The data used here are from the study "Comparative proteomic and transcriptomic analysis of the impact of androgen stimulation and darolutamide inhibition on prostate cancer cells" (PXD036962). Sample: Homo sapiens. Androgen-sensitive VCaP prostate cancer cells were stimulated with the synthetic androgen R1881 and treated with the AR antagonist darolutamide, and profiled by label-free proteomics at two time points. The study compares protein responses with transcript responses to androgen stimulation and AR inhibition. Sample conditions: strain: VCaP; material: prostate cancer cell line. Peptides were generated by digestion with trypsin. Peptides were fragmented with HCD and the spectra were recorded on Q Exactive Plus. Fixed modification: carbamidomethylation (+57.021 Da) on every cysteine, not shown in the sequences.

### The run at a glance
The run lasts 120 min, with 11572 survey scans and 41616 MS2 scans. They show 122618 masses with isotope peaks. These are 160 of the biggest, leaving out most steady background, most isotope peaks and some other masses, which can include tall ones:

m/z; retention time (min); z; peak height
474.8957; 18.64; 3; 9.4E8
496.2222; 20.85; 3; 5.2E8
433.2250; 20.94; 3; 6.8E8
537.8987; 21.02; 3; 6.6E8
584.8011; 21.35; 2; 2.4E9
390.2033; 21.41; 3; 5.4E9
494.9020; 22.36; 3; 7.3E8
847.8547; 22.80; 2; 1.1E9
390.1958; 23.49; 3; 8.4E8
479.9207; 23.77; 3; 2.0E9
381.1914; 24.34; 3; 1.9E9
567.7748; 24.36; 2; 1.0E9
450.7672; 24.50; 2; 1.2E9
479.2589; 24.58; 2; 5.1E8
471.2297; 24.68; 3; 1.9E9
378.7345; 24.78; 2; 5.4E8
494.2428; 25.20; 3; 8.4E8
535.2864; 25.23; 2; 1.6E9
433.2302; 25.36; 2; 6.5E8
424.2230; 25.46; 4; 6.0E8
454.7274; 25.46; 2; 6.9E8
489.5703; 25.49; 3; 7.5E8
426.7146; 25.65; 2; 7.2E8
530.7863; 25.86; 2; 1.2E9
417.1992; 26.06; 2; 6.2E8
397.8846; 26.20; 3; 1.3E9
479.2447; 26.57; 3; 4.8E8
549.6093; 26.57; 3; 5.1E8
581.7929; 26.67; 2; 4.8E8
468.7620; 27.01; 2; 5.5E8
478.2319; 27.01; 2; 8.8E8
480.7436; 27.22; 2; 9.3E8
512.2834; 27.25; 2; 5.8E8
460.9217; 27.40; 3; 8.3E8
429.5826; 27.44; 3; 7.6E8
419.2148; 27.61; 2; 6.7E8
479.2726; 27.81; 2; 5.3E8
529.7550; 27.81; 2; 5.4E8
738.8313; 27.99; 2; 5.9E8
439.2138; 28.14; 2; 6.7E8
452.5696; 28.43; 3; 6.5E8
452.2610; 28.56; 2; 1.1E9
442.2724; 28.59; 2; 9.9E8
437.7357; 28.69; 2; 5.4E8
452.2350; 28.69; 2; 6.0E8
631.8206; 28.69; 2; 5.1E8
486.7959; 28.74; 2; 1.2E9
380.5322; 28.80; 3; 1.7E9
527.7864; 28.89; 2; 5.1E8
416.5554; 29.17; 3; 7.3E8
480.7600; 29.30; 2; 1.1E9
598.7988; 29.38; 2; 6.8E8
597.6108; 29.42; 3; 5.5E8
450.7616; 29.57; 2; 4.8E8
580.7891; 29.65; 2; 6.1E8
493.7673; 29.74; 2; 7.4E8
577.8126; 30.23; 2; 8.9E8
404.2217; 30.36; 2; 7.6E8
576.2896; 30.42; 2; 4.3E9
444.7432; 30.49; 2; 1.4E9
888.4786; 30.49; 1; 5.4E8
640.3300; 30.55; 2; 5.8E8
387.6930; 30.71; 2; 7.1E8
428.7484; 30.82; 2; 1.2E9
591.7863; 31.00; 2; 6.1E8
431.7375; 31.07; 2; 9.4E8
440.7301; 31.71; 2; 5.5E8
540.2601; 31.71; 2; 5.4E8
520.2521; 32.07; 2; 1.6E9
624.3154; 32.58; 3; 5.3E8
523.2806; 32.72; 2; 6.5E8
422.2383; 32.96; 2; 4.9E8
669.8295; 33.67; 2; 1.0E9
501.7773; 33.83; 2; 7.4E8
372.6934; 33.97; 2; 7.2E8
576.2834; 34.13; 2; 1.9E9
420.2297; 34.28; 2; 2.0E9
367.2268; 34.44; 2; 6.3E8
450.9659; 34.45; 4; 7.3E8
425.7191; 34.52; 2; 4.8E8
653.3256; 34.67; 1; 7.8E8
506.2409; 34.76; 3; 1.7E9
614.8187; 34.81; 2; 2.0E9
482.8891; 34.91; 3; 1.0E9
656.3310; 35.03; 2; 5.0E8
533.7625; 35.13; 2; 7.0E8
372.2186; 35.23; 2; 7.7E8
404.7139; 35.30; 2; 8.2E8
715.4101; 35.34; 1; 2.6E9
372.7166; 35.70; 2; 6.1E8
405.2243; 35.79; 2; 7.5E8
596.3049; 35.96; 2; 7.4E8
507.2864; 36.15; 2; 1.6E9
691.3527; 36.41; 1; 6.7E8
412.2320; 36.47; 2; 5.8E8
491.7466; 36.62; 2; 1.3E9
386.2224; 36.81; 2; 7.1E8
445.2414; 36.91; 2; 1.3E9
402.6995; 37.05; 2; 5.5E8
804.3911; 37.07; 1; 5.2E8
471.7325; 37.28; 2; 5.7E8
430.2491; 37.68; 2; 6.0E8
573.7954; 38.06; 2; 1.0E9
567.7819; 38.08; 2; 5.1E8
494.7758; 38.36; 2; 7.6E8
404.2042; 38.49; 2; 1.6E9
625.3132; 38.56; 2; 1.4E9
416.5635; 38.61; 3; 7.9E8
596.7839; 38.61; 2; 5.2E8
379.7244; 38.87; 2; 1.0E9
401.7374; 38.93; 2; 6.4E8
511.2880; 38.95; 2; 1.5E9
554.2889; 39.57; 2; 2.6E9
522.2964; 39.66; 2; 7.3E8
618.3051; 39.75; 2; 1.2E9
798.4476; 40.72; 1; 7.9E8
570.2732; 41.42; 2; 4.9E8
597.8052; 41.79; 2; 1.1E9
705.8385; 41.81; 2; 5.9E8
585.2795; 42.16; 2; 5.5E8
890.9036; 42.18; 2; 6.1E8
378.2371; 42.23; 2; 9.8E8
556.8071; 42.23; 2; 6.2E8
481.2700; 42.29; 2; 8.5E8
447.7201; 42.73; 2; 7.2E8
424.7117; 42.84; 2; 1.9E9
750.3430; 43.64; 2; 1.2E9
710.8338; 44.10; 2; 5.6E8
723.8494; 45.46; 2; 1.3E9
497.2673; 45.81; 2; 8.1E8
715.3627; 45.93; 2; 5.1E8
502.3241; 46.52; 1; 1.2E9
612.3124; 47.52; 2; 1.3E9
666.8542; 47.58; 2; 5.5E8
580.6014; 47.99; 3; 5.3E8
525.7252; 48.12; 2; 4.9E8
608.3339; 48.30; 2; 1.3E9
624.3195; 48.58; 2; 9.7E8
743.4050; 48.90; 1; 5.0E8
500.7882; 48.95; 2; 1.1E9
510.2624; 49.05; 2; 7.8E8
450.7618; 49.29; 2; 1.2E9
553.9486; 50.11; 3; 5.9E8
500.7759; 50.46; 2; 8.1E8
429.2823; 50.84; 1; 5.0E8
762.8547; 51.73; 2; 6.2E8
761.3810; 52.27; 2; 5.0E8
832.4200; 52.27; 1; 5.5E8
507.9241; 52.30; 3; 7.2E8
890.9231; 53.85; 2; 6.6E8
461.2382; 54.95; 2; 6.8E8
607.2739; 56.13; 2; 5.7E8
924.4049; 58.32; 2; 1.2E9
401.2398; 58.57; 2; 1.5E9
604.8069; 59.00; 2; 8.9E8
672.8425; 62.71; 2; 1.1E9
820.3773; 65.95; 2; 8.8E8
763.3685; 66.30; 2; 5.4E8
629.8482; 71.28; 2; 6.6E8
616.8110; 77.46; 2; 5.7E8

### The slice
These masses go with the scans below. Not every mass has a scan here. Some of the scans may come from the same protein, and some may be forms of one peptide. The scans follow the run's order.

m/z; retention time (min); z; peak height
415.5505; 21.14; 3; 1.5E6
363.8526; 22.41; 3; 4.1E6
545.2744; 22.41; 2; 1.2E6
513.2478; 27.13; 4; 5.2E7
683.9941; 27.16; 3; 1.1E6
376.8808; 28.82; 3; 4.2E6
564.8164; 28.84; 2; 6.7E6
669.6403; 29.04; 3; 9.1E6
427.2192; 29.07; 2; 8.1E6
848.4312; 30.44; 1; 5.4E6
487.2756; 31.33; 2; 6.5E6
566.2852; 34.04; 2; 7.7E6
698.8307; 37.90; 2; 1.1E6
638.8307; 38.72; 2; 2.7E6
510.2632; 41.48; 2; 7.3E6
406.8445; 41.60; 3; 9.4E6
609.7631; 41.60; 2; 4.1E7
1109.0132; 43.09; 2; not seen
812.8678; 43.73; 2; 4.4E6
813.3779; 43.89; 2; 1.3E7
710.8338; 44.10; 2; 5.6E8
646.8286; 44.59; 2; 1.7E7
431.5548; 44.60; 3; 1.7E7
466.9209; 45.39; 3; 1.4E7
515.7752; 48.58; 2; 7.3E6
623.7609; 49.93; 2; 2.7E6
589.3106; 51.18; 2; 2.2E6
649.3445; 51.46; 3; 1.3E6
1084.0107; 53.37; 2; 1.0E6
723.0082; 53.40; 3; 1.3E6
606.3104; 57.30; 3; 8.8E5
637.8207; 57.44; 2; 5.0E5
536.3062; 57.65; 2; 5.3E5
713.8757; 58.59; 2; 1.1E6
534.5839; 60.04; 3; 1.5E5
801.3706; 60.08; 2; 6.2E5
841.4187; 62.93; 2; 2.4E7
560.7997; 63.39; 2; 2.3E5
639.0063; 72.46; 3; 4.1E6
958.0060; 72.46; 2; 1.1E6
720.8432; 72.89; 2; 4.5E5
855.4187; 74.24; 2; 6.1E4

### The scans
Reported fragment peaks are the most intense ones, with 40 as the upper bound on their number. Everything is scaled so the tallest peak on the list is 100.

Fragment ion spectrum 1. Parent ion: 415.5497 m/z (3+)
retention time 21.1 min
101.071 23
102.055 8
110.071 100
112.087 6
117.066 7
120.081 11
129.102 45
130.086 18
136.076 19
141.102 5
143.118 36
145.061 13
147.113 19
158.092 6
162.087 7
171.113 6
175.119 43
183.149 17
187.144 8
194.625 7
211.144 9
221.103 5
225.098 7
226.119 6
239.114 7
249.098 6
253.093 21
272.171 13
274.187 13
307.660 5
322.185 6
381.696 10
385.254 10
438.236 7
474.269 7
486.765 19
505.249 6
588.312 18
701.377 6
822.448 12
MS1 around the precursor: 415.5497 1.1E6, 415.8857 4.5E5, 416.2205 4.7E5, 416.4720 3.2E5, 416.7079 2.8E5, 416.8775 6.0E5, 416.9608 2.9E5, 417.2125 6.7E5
Top hit: GIDHPAHAEGIK - leaning, 75%; or QQRTNNENIK - doubtful, 5%
Different peptides fit this precursor.
Marked peaks, taking the likeliest candidate: imm E 102.06 | imm H 110.07 | y1-H2O 129.10 | y1-NH3 130.09 | a2 143.12 | y1 147.11 | b2 171.11 | y8 822.45

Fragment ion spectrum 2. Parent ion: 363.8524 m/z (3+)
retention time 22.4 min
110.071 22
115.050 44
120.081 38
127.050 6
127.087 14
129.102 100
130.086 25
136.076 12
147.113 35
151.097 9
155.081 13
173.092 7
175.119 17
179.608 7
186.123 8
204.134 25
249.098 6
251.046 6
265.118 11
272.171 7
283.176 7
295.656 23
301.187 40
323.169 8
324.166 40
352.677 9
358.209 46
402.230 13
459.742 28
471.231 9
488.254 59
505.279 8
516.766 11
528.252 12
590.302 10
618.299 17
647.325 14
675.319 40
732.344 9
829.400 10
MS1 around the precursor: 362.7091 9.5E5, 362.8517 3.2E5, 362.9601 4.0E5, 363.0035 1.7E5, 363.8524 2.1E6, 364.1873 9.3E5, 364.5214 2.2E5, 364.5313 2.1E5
Top hit: GGGDR[Dimethyl]GGFGPGK - fairly confident, 90%
Marked peaks: b2 115.05 | imm F 120.08 | internal GP-CO 127.09 | y1-H2O 129.10 | y1-NH3 130.09 | y1 147.11 | y3(2+) 151.10 | internal GP 155.08 | y4(2+) 179.61 | y2-H2O 186.12 | y2 204.13 | y3-H2O 283.18 | y3 301.19 | y4 358.21 | y8(2+) 402.23 | y9(2+) 459.74 | b5 471.23 | y10(2+) 488.25 | y5 505.28 | y11(2+) 516.77 | b6 528.25 | b8 732.34

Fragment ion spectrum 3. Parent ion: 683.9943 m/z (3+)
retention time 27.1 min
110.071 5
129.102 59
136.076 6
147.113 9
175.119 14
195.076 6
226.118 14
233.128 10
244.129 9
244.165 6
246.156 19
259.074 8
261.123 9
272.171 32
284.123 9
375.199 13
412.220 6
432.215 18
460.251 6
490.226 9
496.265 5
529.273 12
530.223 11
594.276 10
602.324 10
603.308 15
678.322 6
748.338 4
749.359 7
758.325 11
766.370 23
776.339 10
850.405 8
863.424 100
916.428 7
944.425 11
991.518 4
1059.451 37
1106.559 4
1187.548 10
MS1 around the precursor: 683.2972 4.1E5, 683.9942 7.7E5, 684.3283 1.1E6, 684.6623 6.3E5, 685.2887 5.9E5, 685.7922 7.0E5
Top hit: KREDCSPADKPYIDEAR - confident, 99%
Marked peaks: imm Y 136.08 | y1 175.12 | internal PY-CO 233.13 | internal DK 244.13 | y2 246.16 | internal PY 261.12 | internal PAD 284.12 | y3 375.20 | internal PADK 412.22 | y7(2+) 432.22 | y4 490.23 | y8(2+) 496.27 | b4 529.27 | b9(2+) 530.22 | b10(2+) 594.28 | y5 603.31 | precursor-NH3(3+) 678.32 | a6 748.34 | b6-H2O 758.33 | y6 766.37 | b6 776.34 | y7 863.42 | a8 916.43 | b8 944.43 | y8 991.52 | b9 1059.45 | b10 1187.55

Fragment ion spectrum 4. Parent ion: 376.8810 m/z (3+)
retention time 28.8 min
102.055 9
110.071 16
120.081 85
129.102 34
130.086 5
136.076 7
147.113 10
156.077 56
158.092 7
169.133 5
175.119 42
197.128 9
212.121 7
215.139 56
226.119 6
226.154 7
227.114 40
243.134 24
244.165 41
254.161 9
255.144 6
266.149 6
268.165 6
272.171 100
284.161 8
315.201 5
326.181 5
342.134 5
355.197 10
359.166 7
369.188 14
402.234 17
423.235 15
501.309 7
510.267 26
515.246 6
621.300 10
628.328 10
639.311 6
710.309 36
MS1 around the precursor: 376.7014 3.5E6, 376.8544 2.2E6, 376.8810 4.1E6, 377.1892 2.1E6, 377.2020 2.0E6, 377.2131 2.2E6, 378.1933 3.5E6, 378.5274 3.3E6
Top hit: IKGDVDVSAPK - fairly confident, 85%
Marked peaks: y1-H2O 129.10 | y1-NH3 130.09 | y1 147.11 | y2-H2O 226.15 | y2 244.17 | y3 315.20 | b7-H2O(2+) 355.20 | y4 402.23 | b6 628.33
Likely co-fragmented peptide: LESPVAH [z=2] - y1 156.08 | y2 227.11 | b2 243.13 | y3 326.18 | y4 423.24 | y5 510.27 | y6 639.31

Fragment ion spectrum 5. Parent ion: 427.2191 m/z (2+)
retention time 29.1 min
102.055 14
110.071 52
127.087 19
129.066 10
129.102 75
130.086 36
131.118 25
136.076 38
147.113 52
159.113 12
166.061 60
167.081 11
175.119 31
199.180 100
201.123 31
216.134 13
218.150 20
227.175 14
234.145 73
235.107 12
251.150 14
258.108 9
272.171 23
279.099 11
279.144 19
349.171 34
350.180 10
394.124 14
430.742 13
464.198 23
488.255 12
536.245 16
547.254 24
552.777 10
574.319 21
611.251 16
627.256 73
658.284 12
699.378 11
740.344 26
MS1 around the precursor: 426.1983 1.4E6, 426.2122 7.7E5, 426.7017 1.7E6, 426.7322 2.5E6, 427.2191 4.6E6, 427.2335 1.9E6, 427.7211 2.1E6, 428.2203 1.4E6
Top hit: IIYDDSK - confident, 99%
Marked peaks: y1-H2O 129.10 | y1-NH3 130.09 | imm Y 136.08 | y1 147.11 | a2 199.18 | y2-H2O 216.13 | b2 227.18 | y2 234.15 | internal YD 279.10 | y3 349.17 | internal YDD 394.12 | y4 464.20 | y5 627.26 | y6 740.34

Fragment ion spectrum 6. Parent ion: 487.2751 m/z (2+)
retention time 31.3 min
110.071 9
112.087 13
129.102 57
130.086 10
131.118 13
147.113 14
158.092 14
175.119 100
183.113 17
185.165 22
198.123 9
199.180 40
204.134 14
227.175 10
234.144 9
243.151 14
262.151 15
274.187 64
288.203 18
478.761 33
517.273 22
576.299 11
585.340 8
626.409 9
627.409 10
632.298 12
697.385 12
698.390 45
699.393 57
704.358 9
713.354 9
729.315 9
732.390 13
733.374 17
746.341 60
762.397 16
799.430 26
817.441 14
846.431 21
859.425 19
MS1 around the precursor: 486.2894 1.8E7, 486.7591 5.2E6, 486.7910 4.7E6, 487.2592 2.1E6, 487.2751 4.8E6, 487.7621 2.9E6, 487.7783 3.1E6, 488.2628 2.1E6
Top hit: RLEVSVDR - fairly confident, 90%
Marked peaks: imm R-NH3 112.09 | y1-NH3 158.09 | y1 175.12 | precursor-NH3(2+) 478.76 | b5 585.34 | y6 704.36 | b7 799.43 | y7 817.44
Likely co-fragmented peptide: ILNDVQDR [z=2] - b2 227.18 | y4 517.27 | y5 632.30 | y6 746.34 | y7 859.43

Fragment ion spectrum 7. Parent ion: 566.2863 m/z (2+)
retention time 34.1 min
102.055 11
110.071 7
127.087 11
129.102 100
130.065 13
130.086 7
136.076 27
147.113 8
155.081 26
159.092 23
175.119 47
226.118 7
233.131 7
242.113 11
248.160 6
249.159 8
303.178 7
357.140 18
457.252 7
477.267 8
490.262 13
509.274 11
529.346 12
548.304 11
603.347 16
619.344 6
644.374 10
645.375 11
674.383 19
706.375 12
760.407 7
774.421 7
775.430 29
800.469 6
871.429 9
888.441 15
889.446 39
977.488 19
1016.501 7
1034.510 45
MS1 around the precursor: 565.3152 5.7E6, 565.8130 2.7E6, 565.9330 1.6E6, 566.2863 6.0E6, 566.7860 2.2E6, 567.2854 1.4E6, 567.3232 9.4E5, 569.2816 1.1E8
Top hit: PGSDTALTVDR - confident, 99%
Marked peaks: a2 127.09 | b2 155.08 | y1 175.12 | b3 242.11 | b4 357.14 | y4 490.26 | y5 603.35 | y6 674.38 | y7 775.43 | y9 977.49 | y10-H2O 1016.50 | y10 1034.51

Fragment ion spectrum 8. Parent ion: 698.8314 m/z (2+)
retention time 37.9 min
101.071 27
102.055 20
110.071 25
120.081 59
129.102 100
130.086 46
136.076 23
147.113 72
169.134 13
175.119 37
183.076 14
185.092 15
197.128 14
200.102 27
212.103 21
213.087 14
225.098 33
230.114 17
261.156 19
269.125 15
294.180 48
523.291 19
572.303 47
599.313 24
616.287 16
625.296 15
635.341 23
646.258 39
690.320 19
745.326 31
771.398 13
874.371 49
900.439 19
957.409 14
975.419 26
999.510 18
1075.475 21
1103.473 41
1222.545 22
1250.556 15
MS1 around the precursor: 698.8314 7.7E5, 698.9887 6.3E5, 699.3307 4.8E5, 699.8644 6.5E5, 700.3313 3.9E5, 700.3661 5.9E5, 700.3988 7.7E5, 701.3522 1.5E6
Top hit: RDMNEVETQFK - confident, 99%
Marked peaks: imm Q 101.07 | imm E 102.06 | imm F 120.08 | y1-H2O 129.10 | y1-NH3 130.09 | y1 147.11 | internal TQ-H2O 212.10 | internal TQ 230.11 | y2 294.18 | y4 523.29 | b5 646.26 | precursor-NH3(2+) 690.32 | b6 745.33 | b7 874.37 | b8-H2O 957.41 | b8 975.42 | a9 1075.48 | b9 1103.47 | y10-H2O 1222.55 | b10 1250.56

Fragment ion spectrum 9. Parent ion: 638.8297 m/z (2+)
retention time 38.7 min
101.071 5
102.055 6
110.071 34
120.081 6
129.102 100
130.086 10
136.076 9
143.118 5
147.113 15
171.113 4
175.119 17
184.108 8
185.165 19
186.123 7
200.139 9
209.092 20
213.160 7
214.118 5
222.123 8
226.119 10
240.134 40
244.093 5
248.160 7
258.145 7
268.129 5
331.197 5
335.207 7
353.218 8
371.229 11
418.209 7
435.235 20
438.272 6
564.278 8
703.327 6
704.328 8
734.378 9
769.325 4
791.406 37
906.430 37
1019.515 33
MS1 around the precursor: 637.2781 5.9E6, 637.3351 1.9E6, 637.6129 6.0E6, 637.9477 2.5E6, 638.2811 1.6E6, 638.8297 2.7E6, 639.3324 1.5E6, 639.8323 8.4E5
Top hit: EKLDGGIEPYR - confident, 99%
Marked peaks: a1 102.06 | imm Y 136.08 | internal GI-CO 143.12 | internal GI 171.11 | y1 175.12 | b2-H2O 240.13 | b2 258.15 | b3-H2O 353.22 | b3 371.23 | y3-NH3 418.21 | y3 435.24 | y4 564.28 | y6 734.38 | y7 791.41 | y8 906.43 | y9 1019.52

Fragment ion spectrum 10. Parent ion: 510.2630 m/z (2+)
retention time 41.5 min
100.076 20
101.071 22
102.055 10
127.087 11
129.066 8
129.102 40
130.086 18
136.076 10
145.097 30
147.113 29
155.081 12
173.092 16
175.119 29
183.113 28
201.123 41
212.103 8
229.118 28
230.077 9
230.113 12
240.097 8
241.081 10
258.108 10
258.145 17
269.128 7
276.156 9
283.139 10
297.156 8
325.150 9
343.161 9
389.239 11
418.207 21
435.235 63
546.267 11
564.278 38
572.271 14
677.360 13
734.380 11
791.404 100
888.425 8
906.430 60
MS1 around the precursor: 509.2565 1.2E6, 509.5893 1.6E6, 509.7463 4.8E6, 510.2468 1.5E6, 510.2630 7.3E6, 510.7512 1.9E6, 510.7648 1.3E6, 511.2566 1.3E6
Compared with scan 9, this peptide measures about 257.13 Da lighter. Recurring here: scan 9's y1, y3, y4, y6, y7 and y8.
Top hit: LDGGIEPYR - confident, 99%
Marked peaks: imm E 102.06 | imm Y 136.08 | y1 175.12 | a2 201.12 | b2 229.12 | internal DGG 230.08 | a3 258.15 | b4-H2O 325.15 | b4 343.16 | y3-NH3 418.21 | y3 435.24 | y4-H2O 546.27 | y4 564.28 | y5 677.36 | y6 734.38 | y7 791.40 | y8-H2O 888.43 | y8 906.43

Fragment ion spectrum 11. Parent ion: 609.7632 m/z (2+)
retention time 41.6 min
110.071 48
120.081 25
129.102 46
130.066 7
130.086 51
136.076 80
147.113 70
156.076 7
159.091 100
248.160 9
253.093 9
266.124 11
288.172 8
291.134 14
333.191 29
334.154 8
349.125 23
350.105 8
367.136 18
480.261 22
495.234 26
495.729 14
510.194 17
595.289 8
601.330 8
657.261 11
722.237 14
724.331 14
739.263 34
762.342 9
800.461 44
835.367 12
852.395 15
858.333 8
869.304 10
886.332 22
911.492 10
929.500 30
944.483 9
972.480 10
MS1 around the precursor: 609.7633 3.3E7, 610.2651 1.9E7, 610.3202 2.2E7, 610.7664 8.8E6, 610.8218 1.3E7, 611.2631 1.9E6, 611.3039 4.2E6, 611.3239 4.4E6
Top hit: NDHQEDFWK - confident, 99%
Marked peaks: imm H 110.07 | imm F 120.08 | y1-H2O 129.10 | y1-NH3 130.09 | y1 147.11 | imm W 159.09 | internal DH 253.09 | internal HQ 266.12 | y2 333.19 | internal FW 334.15 | b3-H2O 349.13 | b3-NH3 350.11 | b3 367.14 | y3 480.26 | y7(2+) 495.23 | internal DHQE 510.19 | y4 595.29 | b6-NH3 722.24 | y5 724.33 | b6 739.26 | y6-NH3 835.37 | y6 852.40 | a7 858.33 | b7-NH3 869.30 | b7 886.33

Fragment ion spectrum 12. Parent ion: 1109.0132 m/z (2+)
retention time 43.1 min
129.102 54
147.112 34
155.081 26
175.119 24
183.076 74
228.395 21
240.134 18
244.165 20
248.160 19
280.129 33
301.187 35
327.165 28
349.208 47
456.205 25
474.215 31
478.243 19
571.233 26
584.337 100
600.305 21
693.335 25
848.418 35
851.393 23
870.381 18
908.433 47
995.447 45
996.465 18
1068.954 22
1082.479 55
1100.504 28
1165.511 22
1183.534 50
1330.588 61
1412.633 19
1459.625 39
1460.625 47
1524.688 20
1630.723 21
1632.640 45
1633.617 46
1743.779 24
Top hit: [Formyl]-TKSENGLEFTSSGSANTETTK - fairly confident, 85%
Marked peaks: y1-H2O 129.10 | y1 147.11 | b2-H2O 240.13 | y2 248.16 | b3-H2O 327.17 | y3 349.21 | b4-H2O 456.21 | b4 474.22 | y4 478.24 | b5-NH3 571.23 | y6 693.34 | y8 851.39 | b17(2+) 870.38 | y9 908.43 | y10 995.45 | y11 1082.48 | precursor-NH3(2+) 1100.50 | y12-H2O 1165.51 | y12 1183.53 | y13 1330.59 | y14 1459.63 | y14+i 1460.63 | b15 1524.69 | y17 1743.78

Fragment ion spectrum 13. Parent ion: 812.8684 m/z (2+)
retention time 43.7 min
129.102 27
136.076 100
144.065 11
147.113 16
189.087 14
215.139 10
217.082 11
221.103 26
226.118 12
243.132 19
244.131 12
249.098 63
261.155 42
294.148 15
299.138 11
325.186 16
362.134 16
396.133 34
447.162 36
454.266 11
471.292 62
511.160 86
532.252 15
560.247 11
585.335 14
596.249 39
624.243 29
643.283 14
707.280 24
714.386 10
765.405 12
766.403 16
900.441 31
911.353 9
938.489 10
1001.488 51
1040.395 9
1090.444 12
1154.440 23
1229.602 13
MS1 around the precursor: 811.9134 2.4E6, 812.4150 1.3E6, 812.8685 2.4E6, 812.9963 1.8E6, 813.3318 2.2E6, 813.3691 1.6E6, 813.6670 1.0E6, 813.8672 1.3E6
Top hit: [Gln->pyro-Glu]-QHM[Oxidation]DITGEENPLNK - confident, 99%
Marked peaks: y1-H2O 129.10 | y1 147.11 | internal IT 215.14 | a2 221.10 | y2-NH3 244.13 | b2 249.10 | y2 261.16 | internal NPL 325.19 | b3 396.13 | b4-CH4SO 447.16 | y4-NH3 454.27 | y4 471.29 | b4 511.16 | b5-CH4SO 560.25 | y5 585.34 | a5 596.25 | b5 624.24 | b6-H2O 707.28 | y8 900.44 | b8 911.35 | y9 1001.49 | b9 1040.40 | b10-CH4SO 1090.44 | b10 1154.44 | y11 1229.60

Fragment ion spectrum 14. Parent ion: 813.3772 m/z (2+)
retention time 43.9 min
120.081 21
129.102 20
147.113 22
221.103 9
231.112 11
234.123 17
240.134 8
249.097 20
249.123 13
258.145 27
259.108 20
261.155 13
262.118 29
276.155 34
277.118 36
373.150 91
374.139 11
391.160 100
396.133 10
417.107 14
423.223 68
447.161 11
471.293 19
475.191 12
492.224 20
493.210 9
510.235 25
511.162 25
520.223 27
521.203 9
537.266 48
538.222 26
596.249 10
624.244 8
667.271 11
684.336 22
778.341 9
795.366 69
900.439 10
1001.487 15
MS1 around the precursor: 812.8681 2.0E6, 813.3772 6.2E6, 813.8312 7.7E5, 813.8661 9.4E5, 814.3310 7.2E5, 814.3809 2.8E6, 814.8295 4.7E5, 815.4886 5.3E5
Compared with scan 13, this peptide measures about 1.02 Da heavier. Shared peaks include scan 13's y1, y2, y4, y8 and y9.
Top hit: QHMDITGEENPLNK - fairly confident, 90%
Marked peaks: y1-H2O 129.10 | y1 147.11 | b2-NH3 249.10 | y2 261.16 | y4 471.29 | y8 900.44 | y9 1001.49

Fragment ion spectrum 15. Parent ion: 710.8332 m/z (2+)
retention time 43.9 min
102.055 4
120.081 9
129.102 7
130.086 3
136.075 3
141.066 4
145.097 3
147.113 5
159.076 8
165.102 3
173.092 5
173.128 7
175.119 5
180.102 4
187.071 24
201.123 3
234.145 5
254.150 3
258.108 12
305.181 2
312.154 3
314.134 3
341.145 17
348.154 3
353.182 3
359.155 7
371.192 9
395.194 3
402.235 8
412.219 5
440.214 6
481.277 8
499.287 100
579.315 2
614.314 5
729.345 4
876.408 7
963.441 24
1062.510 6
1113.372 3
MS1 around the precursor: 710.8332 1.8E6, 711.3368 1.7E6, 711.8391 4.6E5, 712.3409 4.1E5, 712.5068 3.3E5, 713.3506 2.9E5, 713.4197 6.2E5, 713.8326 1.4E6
Top hit: GEATVSFDDPPSAK - confident, 99%
Marked peaks: imm E 102.06 | imm F 120.08 | y1-H2O 129.10 | y1-NH3 130.09 | internal AT-CO 145.10 | y1 147.11 | a2 159.08 | internal AT 173.09 | b2 187.07 | y2-NH3 201.12 | b3 258.11 | y3 305.18 | b4-H2O 341.15 | internal PPSA 353.18 | b4 359.16 | y4 402.24 | b5-H2O 440.21 | y5-H2O 481.28 | y5 499.29 | y6 614.31 | y7 729.35 | y8 876.41 | y9 963.44 | y10 1062.51

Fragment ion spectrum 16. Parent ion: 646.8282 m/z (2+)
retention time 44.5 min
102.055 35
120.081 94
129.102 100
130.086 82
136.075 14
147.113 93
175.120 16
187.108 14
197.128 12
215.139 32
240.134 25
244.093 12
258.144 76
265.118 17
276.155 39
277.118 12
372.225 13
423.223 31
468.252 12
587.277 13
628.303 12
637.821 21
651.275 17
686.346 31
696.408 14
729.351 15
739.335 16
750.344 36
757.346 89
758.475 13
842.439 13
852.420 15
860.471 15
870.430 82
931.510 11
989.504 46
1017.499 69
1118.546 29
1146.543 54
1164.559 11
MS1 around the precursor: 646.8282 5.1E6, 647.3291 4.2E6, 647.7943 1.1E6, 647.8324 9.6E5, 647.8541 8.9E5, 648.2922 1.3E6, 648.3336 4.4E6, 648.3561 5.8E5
Top hit: ELDRNELFEK - confident, 99%
Marked peaks: a1 102.06 | imm F 120.08 | y1-H2O 129.10 | y1-NH3 130.09 | y1 147.11 | a2 215.14 | internal NE 244.09 | y2-H2O 258.14 | y2 276.16 | internal FE 277.12 | y3 423.22 | y7(2+) 468.25 | b5 628.30 | precursor-H2O(2+) 637.82 | a6 729.35 | b6-H2O 739.34 | b6 757.35 | a7 842.44 | b7-H2O 852.42 | b7 870.43 | a8 989.50 | b8 1017.50 | a9 1118.55 | b9 1146.54

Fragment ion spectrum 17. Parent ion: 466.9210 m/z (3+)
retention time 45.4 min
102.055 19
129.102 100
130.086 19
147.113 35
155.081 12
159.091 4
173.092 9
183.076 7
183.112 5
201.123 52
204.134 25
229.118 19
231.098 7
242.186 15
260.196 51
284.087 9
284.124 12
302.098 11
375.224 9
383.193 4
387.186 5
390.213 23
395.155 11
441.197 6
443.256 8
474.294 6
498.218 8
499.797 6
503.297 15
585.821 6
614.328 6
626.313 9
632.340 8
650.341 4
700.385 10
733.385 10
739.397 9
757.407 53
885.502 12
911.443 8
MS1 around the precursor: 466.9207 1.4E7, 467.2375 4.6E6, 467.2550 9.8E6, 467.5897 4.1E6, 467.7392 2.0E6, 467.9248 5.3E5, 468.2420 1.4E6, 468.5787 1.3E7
Top hit: VEGDLKGPEVDIK - tentative, 50%; or VEGDLKGPEVDLK - tentative, 50%
These differ only by I and L, which have the same mass.
Marked peaks, taking the likeliest candidate: imm E 102.06 | y1-H2O 129.10 | y1-NH3 130.09 | y1 147.11 | internal GP 155.08 | a2 201.12 | b2 229.12 | y2-H2O 242.19 | y2 260.20 | internal EGD-H2O 284.09 | internal GPE 284.12 | internal EGD 302.10 | y3 375.22 | internal GPEV 383.19 | internal PEVD 441.20 | y8(2+) 443.26 | y4 474.29 | y9(2+) 499.80 | y11(2+) 585.82 | y12(2+) 650.34 | y6 700.39 | y7-H2O 739.40 | y7 757.41 | y8 885.50

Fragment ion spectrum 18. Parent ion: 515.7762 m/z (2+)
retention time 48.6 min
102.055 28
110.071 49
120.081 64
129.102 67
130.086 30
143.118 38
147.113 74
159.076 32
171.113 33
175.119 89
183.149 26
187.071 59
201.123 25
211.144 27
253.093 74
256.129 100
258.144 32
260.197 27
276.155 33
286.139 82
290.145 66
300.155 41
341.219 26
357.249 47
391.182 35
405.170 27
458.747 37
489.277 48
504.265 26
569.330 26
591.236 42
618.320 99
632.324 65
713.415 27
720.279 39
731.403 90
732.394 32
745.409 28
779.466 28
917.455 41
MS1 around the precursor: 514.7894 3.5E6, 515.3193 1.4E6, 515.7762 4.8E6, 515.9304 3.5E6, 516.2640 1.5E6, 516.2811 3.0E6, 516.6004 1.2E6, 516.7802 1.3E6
Top hit: LGDLGAIDEK - confident, 99%
Marked peaks: imm E 102.06 | y1-H2O 129.10 | y1-NH3 130.09 | a2 143.12 | y1 147.11 | b2 171.11 | a3 258.14 | y2 276.16 | b3 286.14 | internal AID 300.16 | y3 391.18 | y4 504.27 | y6 632.32 | y7 745.41 | y9 917.46
Likely co-fragmented peptide: KILDSVGIEADDDR [z=3] - y1 175.12 | y2 290.15 | y3 405.17 | y5 591.24 | b7 713.42 | y6 720.28

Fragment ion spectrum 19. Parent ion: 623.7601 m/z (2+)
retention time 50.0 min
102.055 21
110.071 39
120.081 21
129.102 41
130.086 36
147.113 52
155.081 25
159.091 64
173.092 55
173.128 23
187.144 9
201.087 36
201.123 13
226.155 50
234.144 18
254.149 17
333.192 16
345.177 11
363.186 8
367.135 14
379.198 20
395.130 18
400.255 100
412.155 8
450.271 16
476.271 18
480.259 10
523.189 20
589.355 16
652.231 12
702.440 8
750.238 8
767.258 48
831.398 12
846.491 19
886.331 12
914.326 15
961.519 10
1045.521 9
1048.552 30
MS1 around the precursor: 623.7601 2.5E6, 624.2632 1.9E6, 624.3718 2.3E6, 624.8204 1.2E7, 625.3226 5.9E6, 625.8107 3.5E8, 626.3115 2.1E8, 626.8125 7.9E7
Compared with scan 11, the neutral mass is about 27.99 Da heavier. Recurring here: that scan's y1, y2 and y3. Shifted by that mass: that scan's b3 to 395.13, b6 to 767.26, b7 to 914.33.
Top hit: [Formyl]-NDHQEDFWK - leaning, 65%
Marked peaks: imm E 102.06 | imm H 110.07 | imm F 120.08 | y1-H2O 129.10 | y1-NH3 130.09 | y1 147.11 | imm W 159.09 | y2 333.19 | a3 367.14 | b3 395.13 | y3 480.26 | b4 523.19 | b5 652.23 | b6-NH3 750.24 | b6 767.26 | a7 886.33 | b7 914.33

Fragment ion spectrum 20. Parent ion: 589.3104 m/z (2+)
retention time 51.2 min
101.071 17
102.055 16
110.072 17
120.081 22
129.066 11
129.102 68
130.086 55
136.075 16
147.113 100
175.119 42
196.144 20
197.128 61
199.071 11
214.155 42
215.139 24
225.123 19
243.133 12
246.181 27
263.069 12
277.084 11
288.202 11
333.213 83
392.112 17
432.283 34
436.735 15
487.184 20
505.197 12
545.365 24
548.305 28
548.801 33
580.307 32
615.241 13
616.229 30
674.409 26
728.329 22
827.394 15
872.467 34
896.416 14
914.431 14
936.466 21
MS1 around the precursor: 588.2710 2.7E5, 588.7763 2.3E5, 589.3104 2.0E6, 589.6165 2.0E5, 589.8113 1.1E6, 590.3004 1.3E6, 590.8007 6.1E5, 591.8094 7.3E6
Top hit: QLDM[Oxidation]ELVSVK - confident, 99%
Marked peaks: a1 101.07 | imm E 102.06 | y1-H2O 129.10 | y1-NH3 130.09 | y1 147.11 | a2 214.16 | internal EL-CO 215.14 | b2-NH3 225.12 | internal EL 243.13 | y2 246.18 | internal DM[Oxidation] 263.07 | internal M[Oxidation]E 277.08 | y3 333.21 | internal DM[Oxidation]E 392.11 | y4 432.28 | b4-NH3 487.18 | internal LDM[Oxidation]E 505.20 | y5 545.37 | precursor-H2O(2+) 580.31 | b5-H2O 615.24 | b5-NH3 616.23 | y6 674.41 | b6-H2O 728.33 | b7-H2O 827.39 | y8-CH4SO 872.47 | b8-H2O 914.43 | y8 936.47

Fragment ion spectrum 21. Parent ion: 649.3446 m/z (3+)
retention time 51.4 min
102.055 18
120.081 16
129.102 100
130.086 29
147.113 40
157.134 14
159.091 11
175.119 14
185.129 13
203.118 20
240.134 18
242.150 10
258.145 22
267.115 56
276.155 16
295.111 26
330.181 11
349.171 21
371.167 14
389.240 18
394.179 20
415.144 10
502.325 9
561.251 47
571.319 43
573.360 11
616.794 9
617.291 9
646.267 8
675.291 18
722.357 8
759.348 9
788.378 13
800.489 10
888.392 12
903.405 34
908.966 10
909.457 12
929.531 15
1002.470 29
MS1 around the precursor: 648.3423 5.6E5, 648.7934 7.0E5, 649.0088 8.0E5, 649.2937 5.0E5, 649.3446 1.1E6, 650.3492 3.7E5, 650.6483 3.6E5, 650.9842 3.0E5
Top hit: KSEDEGIEKENLAILEK isolated at M+1 - confident, 99%
Marked peaks: imm E 102.06 | y1-H2O 129.10 | y1-NH3 130.09 | y1 147.11 | y2-H2O 258.15 | y2 276.16 | y3 389.24 | y4 502.33 | y5 573.36 | b6 646.27 | b13(2+) 722.36 | b7 759.35 | y7 800.49 | b8 888.39 | y16(2+) 908.97 | y8 929.53

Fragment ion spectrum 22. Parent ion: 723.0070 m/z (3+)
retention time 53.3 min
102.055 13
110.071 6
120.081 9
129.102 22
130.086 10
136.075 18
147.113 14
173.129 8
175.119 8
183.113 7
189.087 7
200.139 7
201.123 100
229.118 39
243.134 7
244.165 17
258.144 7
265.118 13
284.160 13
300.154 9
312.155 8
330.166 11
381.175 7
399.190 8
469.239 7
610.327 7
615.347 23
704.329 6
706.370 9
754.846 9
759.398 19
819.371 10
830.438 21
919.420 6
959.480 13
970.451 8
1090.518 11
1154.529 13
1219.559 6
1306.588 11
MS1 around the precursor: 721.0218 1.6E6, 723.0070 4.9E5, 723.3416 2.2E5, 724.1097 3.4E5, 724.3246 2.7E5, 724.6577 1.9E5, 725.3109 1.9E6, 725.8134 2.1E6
Top hit: DLTSLETTSEMEAGSPENKK - confident, 99%
Marked peaks: imm E 102.06 | y1-H2O 129.10 | y1-NH3 130.09 | y1 147.11 | internal TS 189.09 | a2 201.12 | b2 229.12 | internal LE 243.13 | b3-H2O 312.16 | b3 330.17 | b4-H2O 399.19 | internal PENK 469.24 | y5 615.35 | y13(2+) 704.33 | y14(2+) 754.85 | y7 759.40 | y15(2+) 819.37 | y8 830.44 | y17(2+) 919.42 | y9 959.48 | y10 1090.52 | y11 1219.56 | y12 1306.59

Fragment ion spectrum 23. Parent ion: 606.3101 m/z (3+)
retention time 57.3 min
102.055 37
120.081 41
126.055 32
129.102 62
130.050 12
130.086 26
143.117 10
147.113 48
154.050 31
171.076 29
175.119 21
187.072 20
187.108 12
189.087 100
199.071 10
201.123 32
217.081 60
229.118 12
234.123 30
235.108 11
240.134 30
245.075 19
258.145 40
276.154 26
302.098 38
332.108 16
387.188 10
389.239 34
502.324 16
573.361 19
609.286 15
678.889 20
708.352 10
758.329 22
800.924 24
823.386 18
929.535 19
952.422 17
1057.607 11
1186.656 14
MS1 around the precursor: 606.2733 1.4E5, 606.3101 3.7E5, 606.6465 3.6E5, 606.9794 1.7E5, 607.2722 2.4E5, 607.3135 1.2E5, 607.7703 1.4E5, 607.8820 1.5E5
Top hit: SEDEGIEKENLAILEK - confident, 99%
Marked peaks: imm E 102.06 | y1-H2O 129.10 | y1-NH3 130.09 | y1 147.11 | internal EG 187.07 | a2 189.09 | b2-H2O 199.07 | b2 217.08 | internal ED 245.08 | y2-H2O 258.15 | y2 276.15 | internal DEG 302.10 | b3 332.11 | internal EKE 387.19 | y3 389.24 | y4 502.32 | y5 573.36 | y12(2+) 678.89 | y14(2+) 800.92 | y8 929.54 | y10 1186.66
Likely co-fragmented peptide: NFEDVAFDEK [z=2] - y5 609.29 | y6 708.35 | y7 823.39 | y8 952.42

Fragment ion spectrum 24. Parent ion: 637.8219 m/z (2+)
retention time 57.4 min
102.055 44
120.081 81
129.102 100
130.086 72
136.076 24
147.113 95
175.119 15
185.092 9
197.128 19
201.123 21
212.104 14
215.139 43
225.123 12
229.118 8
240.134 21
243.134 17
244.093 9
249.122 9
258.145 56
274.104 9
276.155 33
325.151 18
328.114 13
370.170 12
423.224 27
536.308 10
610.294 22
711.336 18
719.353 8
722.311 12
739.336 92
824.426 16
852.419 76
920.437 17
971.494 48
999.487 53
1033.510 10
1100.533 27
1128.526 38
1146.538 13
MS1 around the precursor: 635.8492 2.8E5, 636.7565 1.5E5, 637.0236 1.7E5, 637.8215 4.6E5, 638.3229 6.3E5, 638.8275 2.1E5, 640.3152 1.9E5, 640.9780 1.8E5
Compared with scan 16, this peptide measures about 18.01 Da lighter. The peaks in common include that scan's y1, y2 and y3. Moved by the same mass: that scan's b5 to 610.29, b6 to 739.34, b7 to 852.42, b8 to 999.49, b9 to 1128.53.
Top hit: ELD[Dehydrated]RNELFEK - tentative, 60%; or ELDRNE[Dehydrated]LFEK - doubtful, 15%; or E[Dehydrated]LDRNELFEK - doubtful, 10%
The peaks do not settle the modification site.
Marked peaks, taking the likeliest candidate: a1 102.06 | imm F 120.08 | y1-H2O 129.10 | y1-NH3 130.09 | y1 147.11 | a2 215.14 | b2-H2O 225.12 | b2 243.13 | internal NE 244.09 | y2-H2O 258.15 | y2 276.16 | b6(2+) 370.17 | y3 423.22 | y4 536.31 | b5 610.29 | a6 711.34 | b6-NH3 722.31 | b6 739.34 | a7 824.43 | b7 852.42 | a8 971.49 | b8 999.49 | a9 1100.53 | b9 1128.53

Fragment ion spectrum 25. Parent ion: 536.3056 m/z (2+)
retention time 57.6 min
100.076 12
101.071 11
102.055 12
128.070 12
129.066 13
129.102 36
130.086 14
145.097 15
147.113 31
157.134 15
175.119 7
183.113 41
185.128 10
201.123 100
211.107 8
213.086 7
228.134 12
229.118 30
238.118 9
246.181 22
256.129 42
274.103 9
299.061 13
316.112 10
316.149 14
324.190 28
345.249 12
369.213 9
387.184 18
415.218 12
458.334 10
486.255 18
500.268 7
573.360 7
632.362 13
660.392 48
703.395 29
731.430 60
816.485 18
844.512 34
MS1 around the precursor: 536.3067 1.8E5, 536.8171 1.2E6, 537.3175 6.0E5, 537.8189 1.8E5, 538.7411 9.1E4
Top hit: [Formyl]-VQLAEDLKK - fairly confident, 85%
Marked peaks: a1 100.08 | imm Q 101.07 | imm E 102.06 | b1 128.07 | y1-H2O 129.10 | y1-NH3 130.09 | y1 147.11 | a2 228.13 | b2-H2O 238.12 | b2 256.13 | internal AED 316.11 | b3 369.21 | internal EDLK 486.26 | y5 632.36 | y6 703.40 | y7 816.49

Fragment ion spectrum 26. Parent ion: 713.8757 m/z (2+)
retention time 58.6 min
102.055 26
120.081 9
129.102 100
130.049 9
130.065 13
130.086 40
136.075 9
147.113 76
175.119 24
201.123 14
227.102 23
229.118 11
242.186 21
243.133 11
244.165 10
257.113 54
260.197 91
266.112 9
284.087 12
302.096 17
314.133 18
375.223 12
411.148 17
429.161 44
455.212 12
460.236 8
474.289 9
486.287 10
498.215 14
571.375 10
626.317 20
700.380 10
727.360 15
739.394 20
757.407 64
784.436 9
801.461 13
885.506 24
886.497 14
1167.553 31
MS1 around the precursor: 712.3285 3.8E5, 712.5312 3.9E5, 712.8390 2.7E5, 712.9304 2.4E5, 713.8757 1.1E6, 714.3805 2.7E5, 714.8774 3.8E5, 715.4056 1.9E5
Top hit: [Formyl]-VEGDLKGPEVDIK - tentative, 45%; or [Formyl]-VEGDLKGPEVDLK - tentative, 45%
These differ only by I and L, which have the same mass.
Marked peaks, taking the likeliest candidate: imm E 102.06 | y1-H2O 129.10 | y1-NH3 130.09 | y1 147.11 | internal PE 227.10 | a2 229.12 | y2-H2O 242.19 | b2 257.11 | y2 260.20 | internal EGD-H2O 284.09 | internal EGD 302.10 | b3 314.13 | y3 375.22 | b4-H2O 411.15 | b4 429.16 | y4 474.29 | y6 700.38 | b7 727.36 | y7-H2O 739.39 | y7 757.41 | y8 885.51 | b11 1167.55

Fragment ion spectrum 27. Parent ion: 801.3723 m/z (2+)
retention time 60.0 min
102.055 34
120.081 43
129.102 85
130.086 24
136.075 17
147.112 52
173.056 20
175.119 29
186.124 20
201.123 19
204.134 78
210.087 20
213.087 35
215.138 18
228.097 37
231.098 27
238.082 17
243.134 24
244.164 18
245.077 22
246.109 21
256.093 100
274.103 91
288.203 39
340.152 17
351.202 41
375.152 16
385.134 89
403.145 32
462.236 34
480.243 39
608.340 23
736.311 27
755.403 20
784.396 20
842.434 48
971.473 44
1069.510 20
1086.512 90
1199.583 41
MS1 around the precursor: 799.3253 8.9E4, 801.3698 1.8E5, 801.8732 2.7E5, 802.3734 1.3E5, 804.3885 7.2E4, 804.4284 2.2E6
Top hit: DGTELDESFKEFGK - confident, 99%
Marked peaks: imm E 102.06 | imm F 120.08 | y1-H2O 129.10 | y1-NH3 130.09 | y1 147.11 | b2 173.06 | y2-H2O 186.12 | y2 204.13 | internal TE-H2O 213.09 | internal EL-CO 215.14 | internal TE 231.10 | internal EL 243.13 | internal DE 245.08 | a3 246.11 | b3-H2O 256.09 | b3 274.10 | y3 351.20 | a4 375.15 | b4-H2O 385.13 | b4 403.15 | y4-H2O 462.24 | y4 480.24 | y5 608.34 | y6 755.40 | y7 842.43 | y8 971.47 | y9 1086.51 | y10 1199.58

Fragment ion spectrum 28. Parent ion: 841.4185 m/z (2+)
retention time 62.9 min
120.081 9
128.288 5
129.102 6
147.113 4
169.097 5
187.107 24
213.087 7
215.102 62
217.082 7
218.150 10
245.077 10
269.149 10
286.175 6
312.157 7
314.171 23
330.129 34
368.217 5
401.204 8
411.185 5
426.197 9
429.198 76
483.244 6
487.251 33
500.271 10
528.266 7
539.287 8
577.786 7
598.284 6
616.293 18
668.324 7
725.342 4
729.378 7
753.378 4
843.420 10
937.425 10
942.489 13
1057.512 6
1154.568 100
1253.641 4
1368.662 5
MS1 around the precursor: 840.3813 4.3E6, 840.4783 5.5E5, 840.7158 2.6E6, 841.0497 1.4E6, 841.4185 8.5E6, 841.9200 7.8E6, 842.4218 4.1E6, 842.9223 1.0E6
Top hit: VDVDVPDVNIEGPDAK - confident, 99%
Marked peaks: y1-H2O 129.10 | y1 147.11 | a2 187.11 | internal PD 213.09 | b2 215.10 | y2 218.15 | a3 286.18 | internal DVP 312.16 | b3 314.17 | internal DVD 330.13 | a4 401.20 | b4-H2O 411.19 | internal PDVN 426.20 | b4 429.20 | y5 487.25 | a5 500.27 | b5 528.27 | y11(2+) 577.79 | y6-H2O 598.28 | y6 616.29 | internal PDVNIE 668.32 | y7 729.38 | y8 843.42 | y9 942.49 | y10 1057.51 | y11 1154.57 | y12 1253.64 | y13 1368.66

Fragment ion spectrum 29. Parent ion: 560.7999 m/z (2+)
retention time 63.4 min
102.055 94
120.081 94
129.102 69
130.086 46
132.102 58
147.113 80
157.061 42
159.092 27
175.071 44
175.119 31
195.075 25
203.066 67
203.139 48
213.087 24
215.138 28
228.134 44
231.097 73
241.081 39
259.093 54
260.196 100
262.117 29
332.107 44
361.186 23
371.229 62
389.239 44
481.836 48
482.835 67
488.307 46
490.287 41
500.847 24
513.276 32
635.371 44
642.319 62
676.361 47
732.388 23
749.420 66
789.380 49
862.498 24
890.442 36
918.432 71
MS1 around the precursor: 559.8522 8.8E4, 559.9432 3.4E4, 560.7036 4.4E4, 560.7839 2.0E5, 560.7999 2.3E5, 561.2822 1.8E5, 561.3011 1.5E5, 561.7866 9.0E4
Top hit: EEINFVEIK - confident, 99%
Marked peaks: a1 102.06 | imm F 120.08 | y1-H2O 129.10 | y1-NH3 130.09 | y1 147.11 | internal IN 228.13 | a2 231.10 | b2-H2O 241.08 | b2 259.09 | y2 260.20 | internal NF 262.12 | internal NFV 361.19 | y3-H2O 371.23 | y3 389.24 | y4 488.31 | y5 635.37 | y6-NH3 732.39 | y6 749.42 | y7 862.50

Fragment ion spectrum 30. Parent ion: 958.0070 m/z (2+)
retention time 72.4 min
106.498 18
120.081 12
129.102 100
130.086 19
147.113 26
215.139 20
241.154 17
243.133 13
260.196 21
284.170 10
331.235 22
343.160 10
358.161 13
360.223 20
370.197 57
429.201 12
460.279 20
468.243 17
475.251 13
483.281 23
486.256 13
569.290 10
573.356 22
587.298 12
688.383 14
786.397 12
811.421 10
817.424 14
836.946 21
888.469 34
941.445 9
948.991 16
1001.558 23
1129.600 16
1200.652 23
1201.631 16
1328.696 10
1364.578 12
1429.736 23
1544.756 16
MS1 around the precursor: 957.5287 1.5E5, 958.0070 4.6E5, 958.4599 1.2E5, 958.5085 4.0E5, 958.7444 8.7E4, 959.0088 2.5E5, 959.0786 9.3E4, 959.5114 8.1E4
Top hit: EIKDTQAQLAEDIEALK - confident, 99%
Marked peaks: y1-H2O 129.10 | y1-NH3 130.09 | y1 147.11 | a2 215.14 | b2 243.13 | y2 260.20 | y3 331.24 | internal EDI 358.16 | y4 460.28 | b4-H2O 468.24 | b4 486.26 | b5-H2O 569.29 | y5 573.36 | b5 587.30 | y6 688.38 | b7 786.40 | y7 817.42 | y15(2+) 836.95 | y8 888.47 | precursor-H2O(2+) 948.99 | y9 1001.56 | y10 1129.60 | y11 1200.65 | y12 1328.70 | y13 1429.74 | y14 1544.76

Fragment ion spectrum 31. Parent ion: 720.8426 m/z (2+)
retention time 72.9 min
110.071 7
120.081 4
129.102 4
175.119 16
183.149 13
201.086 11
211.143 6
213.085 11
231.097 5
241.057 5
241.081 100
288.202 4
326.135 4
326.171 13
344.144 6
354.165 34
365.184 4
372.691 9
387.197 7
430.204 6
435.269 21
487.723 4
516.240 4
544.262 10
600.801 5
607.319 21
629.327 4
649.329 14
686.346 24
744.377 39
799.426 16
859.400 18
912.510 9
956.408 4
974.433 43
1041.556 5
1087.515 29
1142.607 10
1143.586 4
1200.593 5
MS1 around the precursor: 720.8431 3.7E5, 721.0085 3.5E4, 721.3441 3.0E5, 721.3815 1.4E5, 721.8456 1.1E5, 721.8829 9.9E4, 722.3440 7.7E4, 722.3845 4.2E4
Top hit: none found

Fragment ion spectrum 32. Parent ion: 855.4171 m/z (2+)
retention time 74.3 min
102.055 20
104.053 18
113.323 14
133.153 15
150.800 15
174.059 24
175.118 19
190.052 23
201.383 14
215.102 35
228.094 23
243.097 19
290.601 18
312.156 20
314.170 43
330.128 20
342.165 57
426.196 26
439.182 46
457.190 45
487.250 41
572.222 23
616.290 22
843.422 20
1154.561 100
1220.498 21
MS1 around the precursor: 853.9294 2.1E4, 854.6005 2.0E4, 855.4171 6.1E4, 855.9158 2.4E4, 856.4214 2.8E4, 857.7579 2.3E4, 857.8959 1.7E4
Top hit: [Formyl]-VDVDVPDVNIEGPDAK - doubtful, 35%
Marked peaks: imm E 102.06 | a2 215.10 | b2 243.10 | internal DVP 312.16 | a3 314.17 | internal DVD 330.13 | b3 342.17 | internal PDVN 426.20 | b4-H2O 439.18 | b4 457.19 | y5 487.25 | y6 616.29 | y8 843.42 | y11 1154.56

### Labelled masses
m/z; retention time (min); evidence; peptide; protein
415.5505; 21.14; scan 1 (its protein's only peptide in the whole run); GIDHPAHAEGIK (uncertain); SAMD12, if the peptide is right (rests on one peptide)
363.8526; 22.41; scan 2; GGGDR[Dimethyl]GGFGPGK; FUS
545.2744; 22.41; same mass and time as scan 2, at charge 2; GGGDR[Dimethyl]GGFGPGK; FUS
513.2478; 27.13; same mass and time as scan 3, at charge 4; KREDCSPADKPYIDEAR; CMBL
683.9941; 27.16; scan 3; KREDCSPADKPYIDEAR; CMBL
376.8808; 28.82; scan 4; IKGDVDVSAPK; AHNAK
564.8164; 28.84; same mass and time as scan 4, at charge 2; IKGDVDVSAPK; AHNAK
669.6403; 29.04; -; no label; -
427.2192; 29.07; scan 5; IIYDDSK; GUCY1B1
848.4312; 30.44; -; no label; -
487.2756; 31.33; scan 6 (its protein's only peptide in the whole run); RLEVSVDR; RUNDC1 (rests on one peptide)
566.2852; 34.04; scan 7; PGSDTALTVDR; TMCC3
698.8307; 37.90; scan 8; RDMNEVETQFK; ERAP1
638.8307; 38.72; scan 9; EKLDGGIEPYR; RCOR1
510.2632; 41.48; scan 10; LDGGIEPYR; RCOR1
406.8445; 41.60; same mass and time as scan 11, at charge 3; NDHQEDFWK; RNPEP
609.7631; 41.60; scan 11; NDHQEDFWK; RNPEP
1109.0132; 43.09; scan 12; [Formyl]-TKSENGLEFTSSGSANTETTK; VDAC1
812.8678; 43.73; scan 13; [Gln->pyro-Glu]-QHM[Oxidation]DITGEENPLNK; RNPEP
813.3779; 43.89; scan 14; QHMDITGEENPLNK; RNPEP
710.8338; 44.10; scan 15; GEATVSFDDPPSAK; FUS (or a close relative)
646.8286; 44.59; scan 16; ELDRNELFEK; OPA1
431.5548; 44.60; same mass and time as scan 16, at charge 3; ELDRNELFEK; OPA1
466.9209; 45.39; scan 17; VEGDLKGPEVDIK (I or L uncertain); AHNAK
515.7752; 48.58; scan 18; LGDLGAIDEK; SMC4
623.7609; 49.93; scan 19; [Formyl]-NDHQEDFWK (uncertain); RNPEP, if the peptide is right
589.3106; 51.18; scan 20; QLDM[Oxidation]ELVSVK; RCOR1
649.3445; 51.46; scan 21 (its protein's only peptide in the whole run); KSEDEGIEKENLAILEK isolated at M+1; UBE2Q2 (rests on one peptide)
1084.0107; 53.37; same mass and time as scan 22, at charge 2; DLTSLETTSEMEAGSPENKK; TUT7
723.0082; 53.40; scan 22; DLTSLETTSEMEAGSPENKK; TUT7
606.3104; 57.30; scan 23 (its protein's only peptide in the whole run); SEDEGIEKENLAILEK; UBE2Q2 (rests on one peptide)
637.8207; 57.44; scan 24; ELD[Dehydrated]RNELFEK (site uncertain); OPA1
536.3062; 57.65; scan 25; [Formyl]-VQLAEDLKK; OPA1
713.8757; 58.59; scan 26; [Formyl]-VEGDLKGPEVDIK (I or L uncertain); AHNAK
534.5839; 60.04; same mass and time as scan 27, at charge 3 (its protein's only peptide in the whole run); DGTELDESFKEFGK; ATXN7 (rests on one peptide)
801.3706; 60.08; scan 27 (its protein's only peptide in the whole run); DGTELDESFKEFGK; ATXN7 (rests on one peptide)
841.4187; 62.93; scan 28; VDVDVPDVNIEGPDAK; AHNAK
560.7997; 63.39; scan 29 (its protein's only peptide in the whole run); EEINFVEIK; PRCC (rests on one peptide)
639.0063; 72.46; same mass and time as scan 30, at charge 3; EIKDTQAQLAEDIEALK; TMCC3
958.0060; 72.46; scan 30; EIKDTQAQLAEDIEALK; TMCC3
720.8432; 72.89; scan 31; no label; -
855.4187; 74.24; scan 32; [Formyl]-VDVDVPDVNIEGPDAK (only a guess); AHNAK, if the peptide is right

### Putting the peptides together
- Scans 2 and 15: 2 peptides of RNA-binding protein FUS (FUS, P35637). These scans cover residues 335-348 and 499-510 of its 526 residues. 1 of the peptides could also come from a close relative.
- Scans 4, 17, 26 and 28: 3 peptides of Neuroblast differentiation-associated protein AHNAK (AHNAK, Q09666). These scans cover residues 2326-2336, 2604-2616 and 3186-3201 of its 5890 residues. Scan 32 may belong here too.
- Scans 7 and 30: 2 peptides of Transmembrane and coiled-coil domain protein 3 (TMCC3, Q9ULS5). These scans cover residues 2-12 and 296-312 of its 477 residues.
- Scans 9, 10 and 20: 3 peptides of REST corepressor 1 (RCOR1, Q9UKL0). These scans cover residues 340-349 and 364-374 of its 485 residues.
- Scans 11, 13 and 14: 2 peptides of Aminopeptidase B (RNPEP, Q9H4A4). These scans cover residues 381-394 and 582-590 of its 650 residues. Scan 19 may belong here too.
- Scans 16, 24 and 25: 2 peptides of Dynamin-like GTPase OPA1, mitochondrial (OPA1, O60313). These scans cover residues 587-596 and 933-941 of its 960 residues.
- Scans 21 and 23: 2 peptides of Ubiquitin-conjugating enzyme E2 Q2 (UBE2Q2, Q8WVN8). These scans cover residues 169-185 of its 375 residues.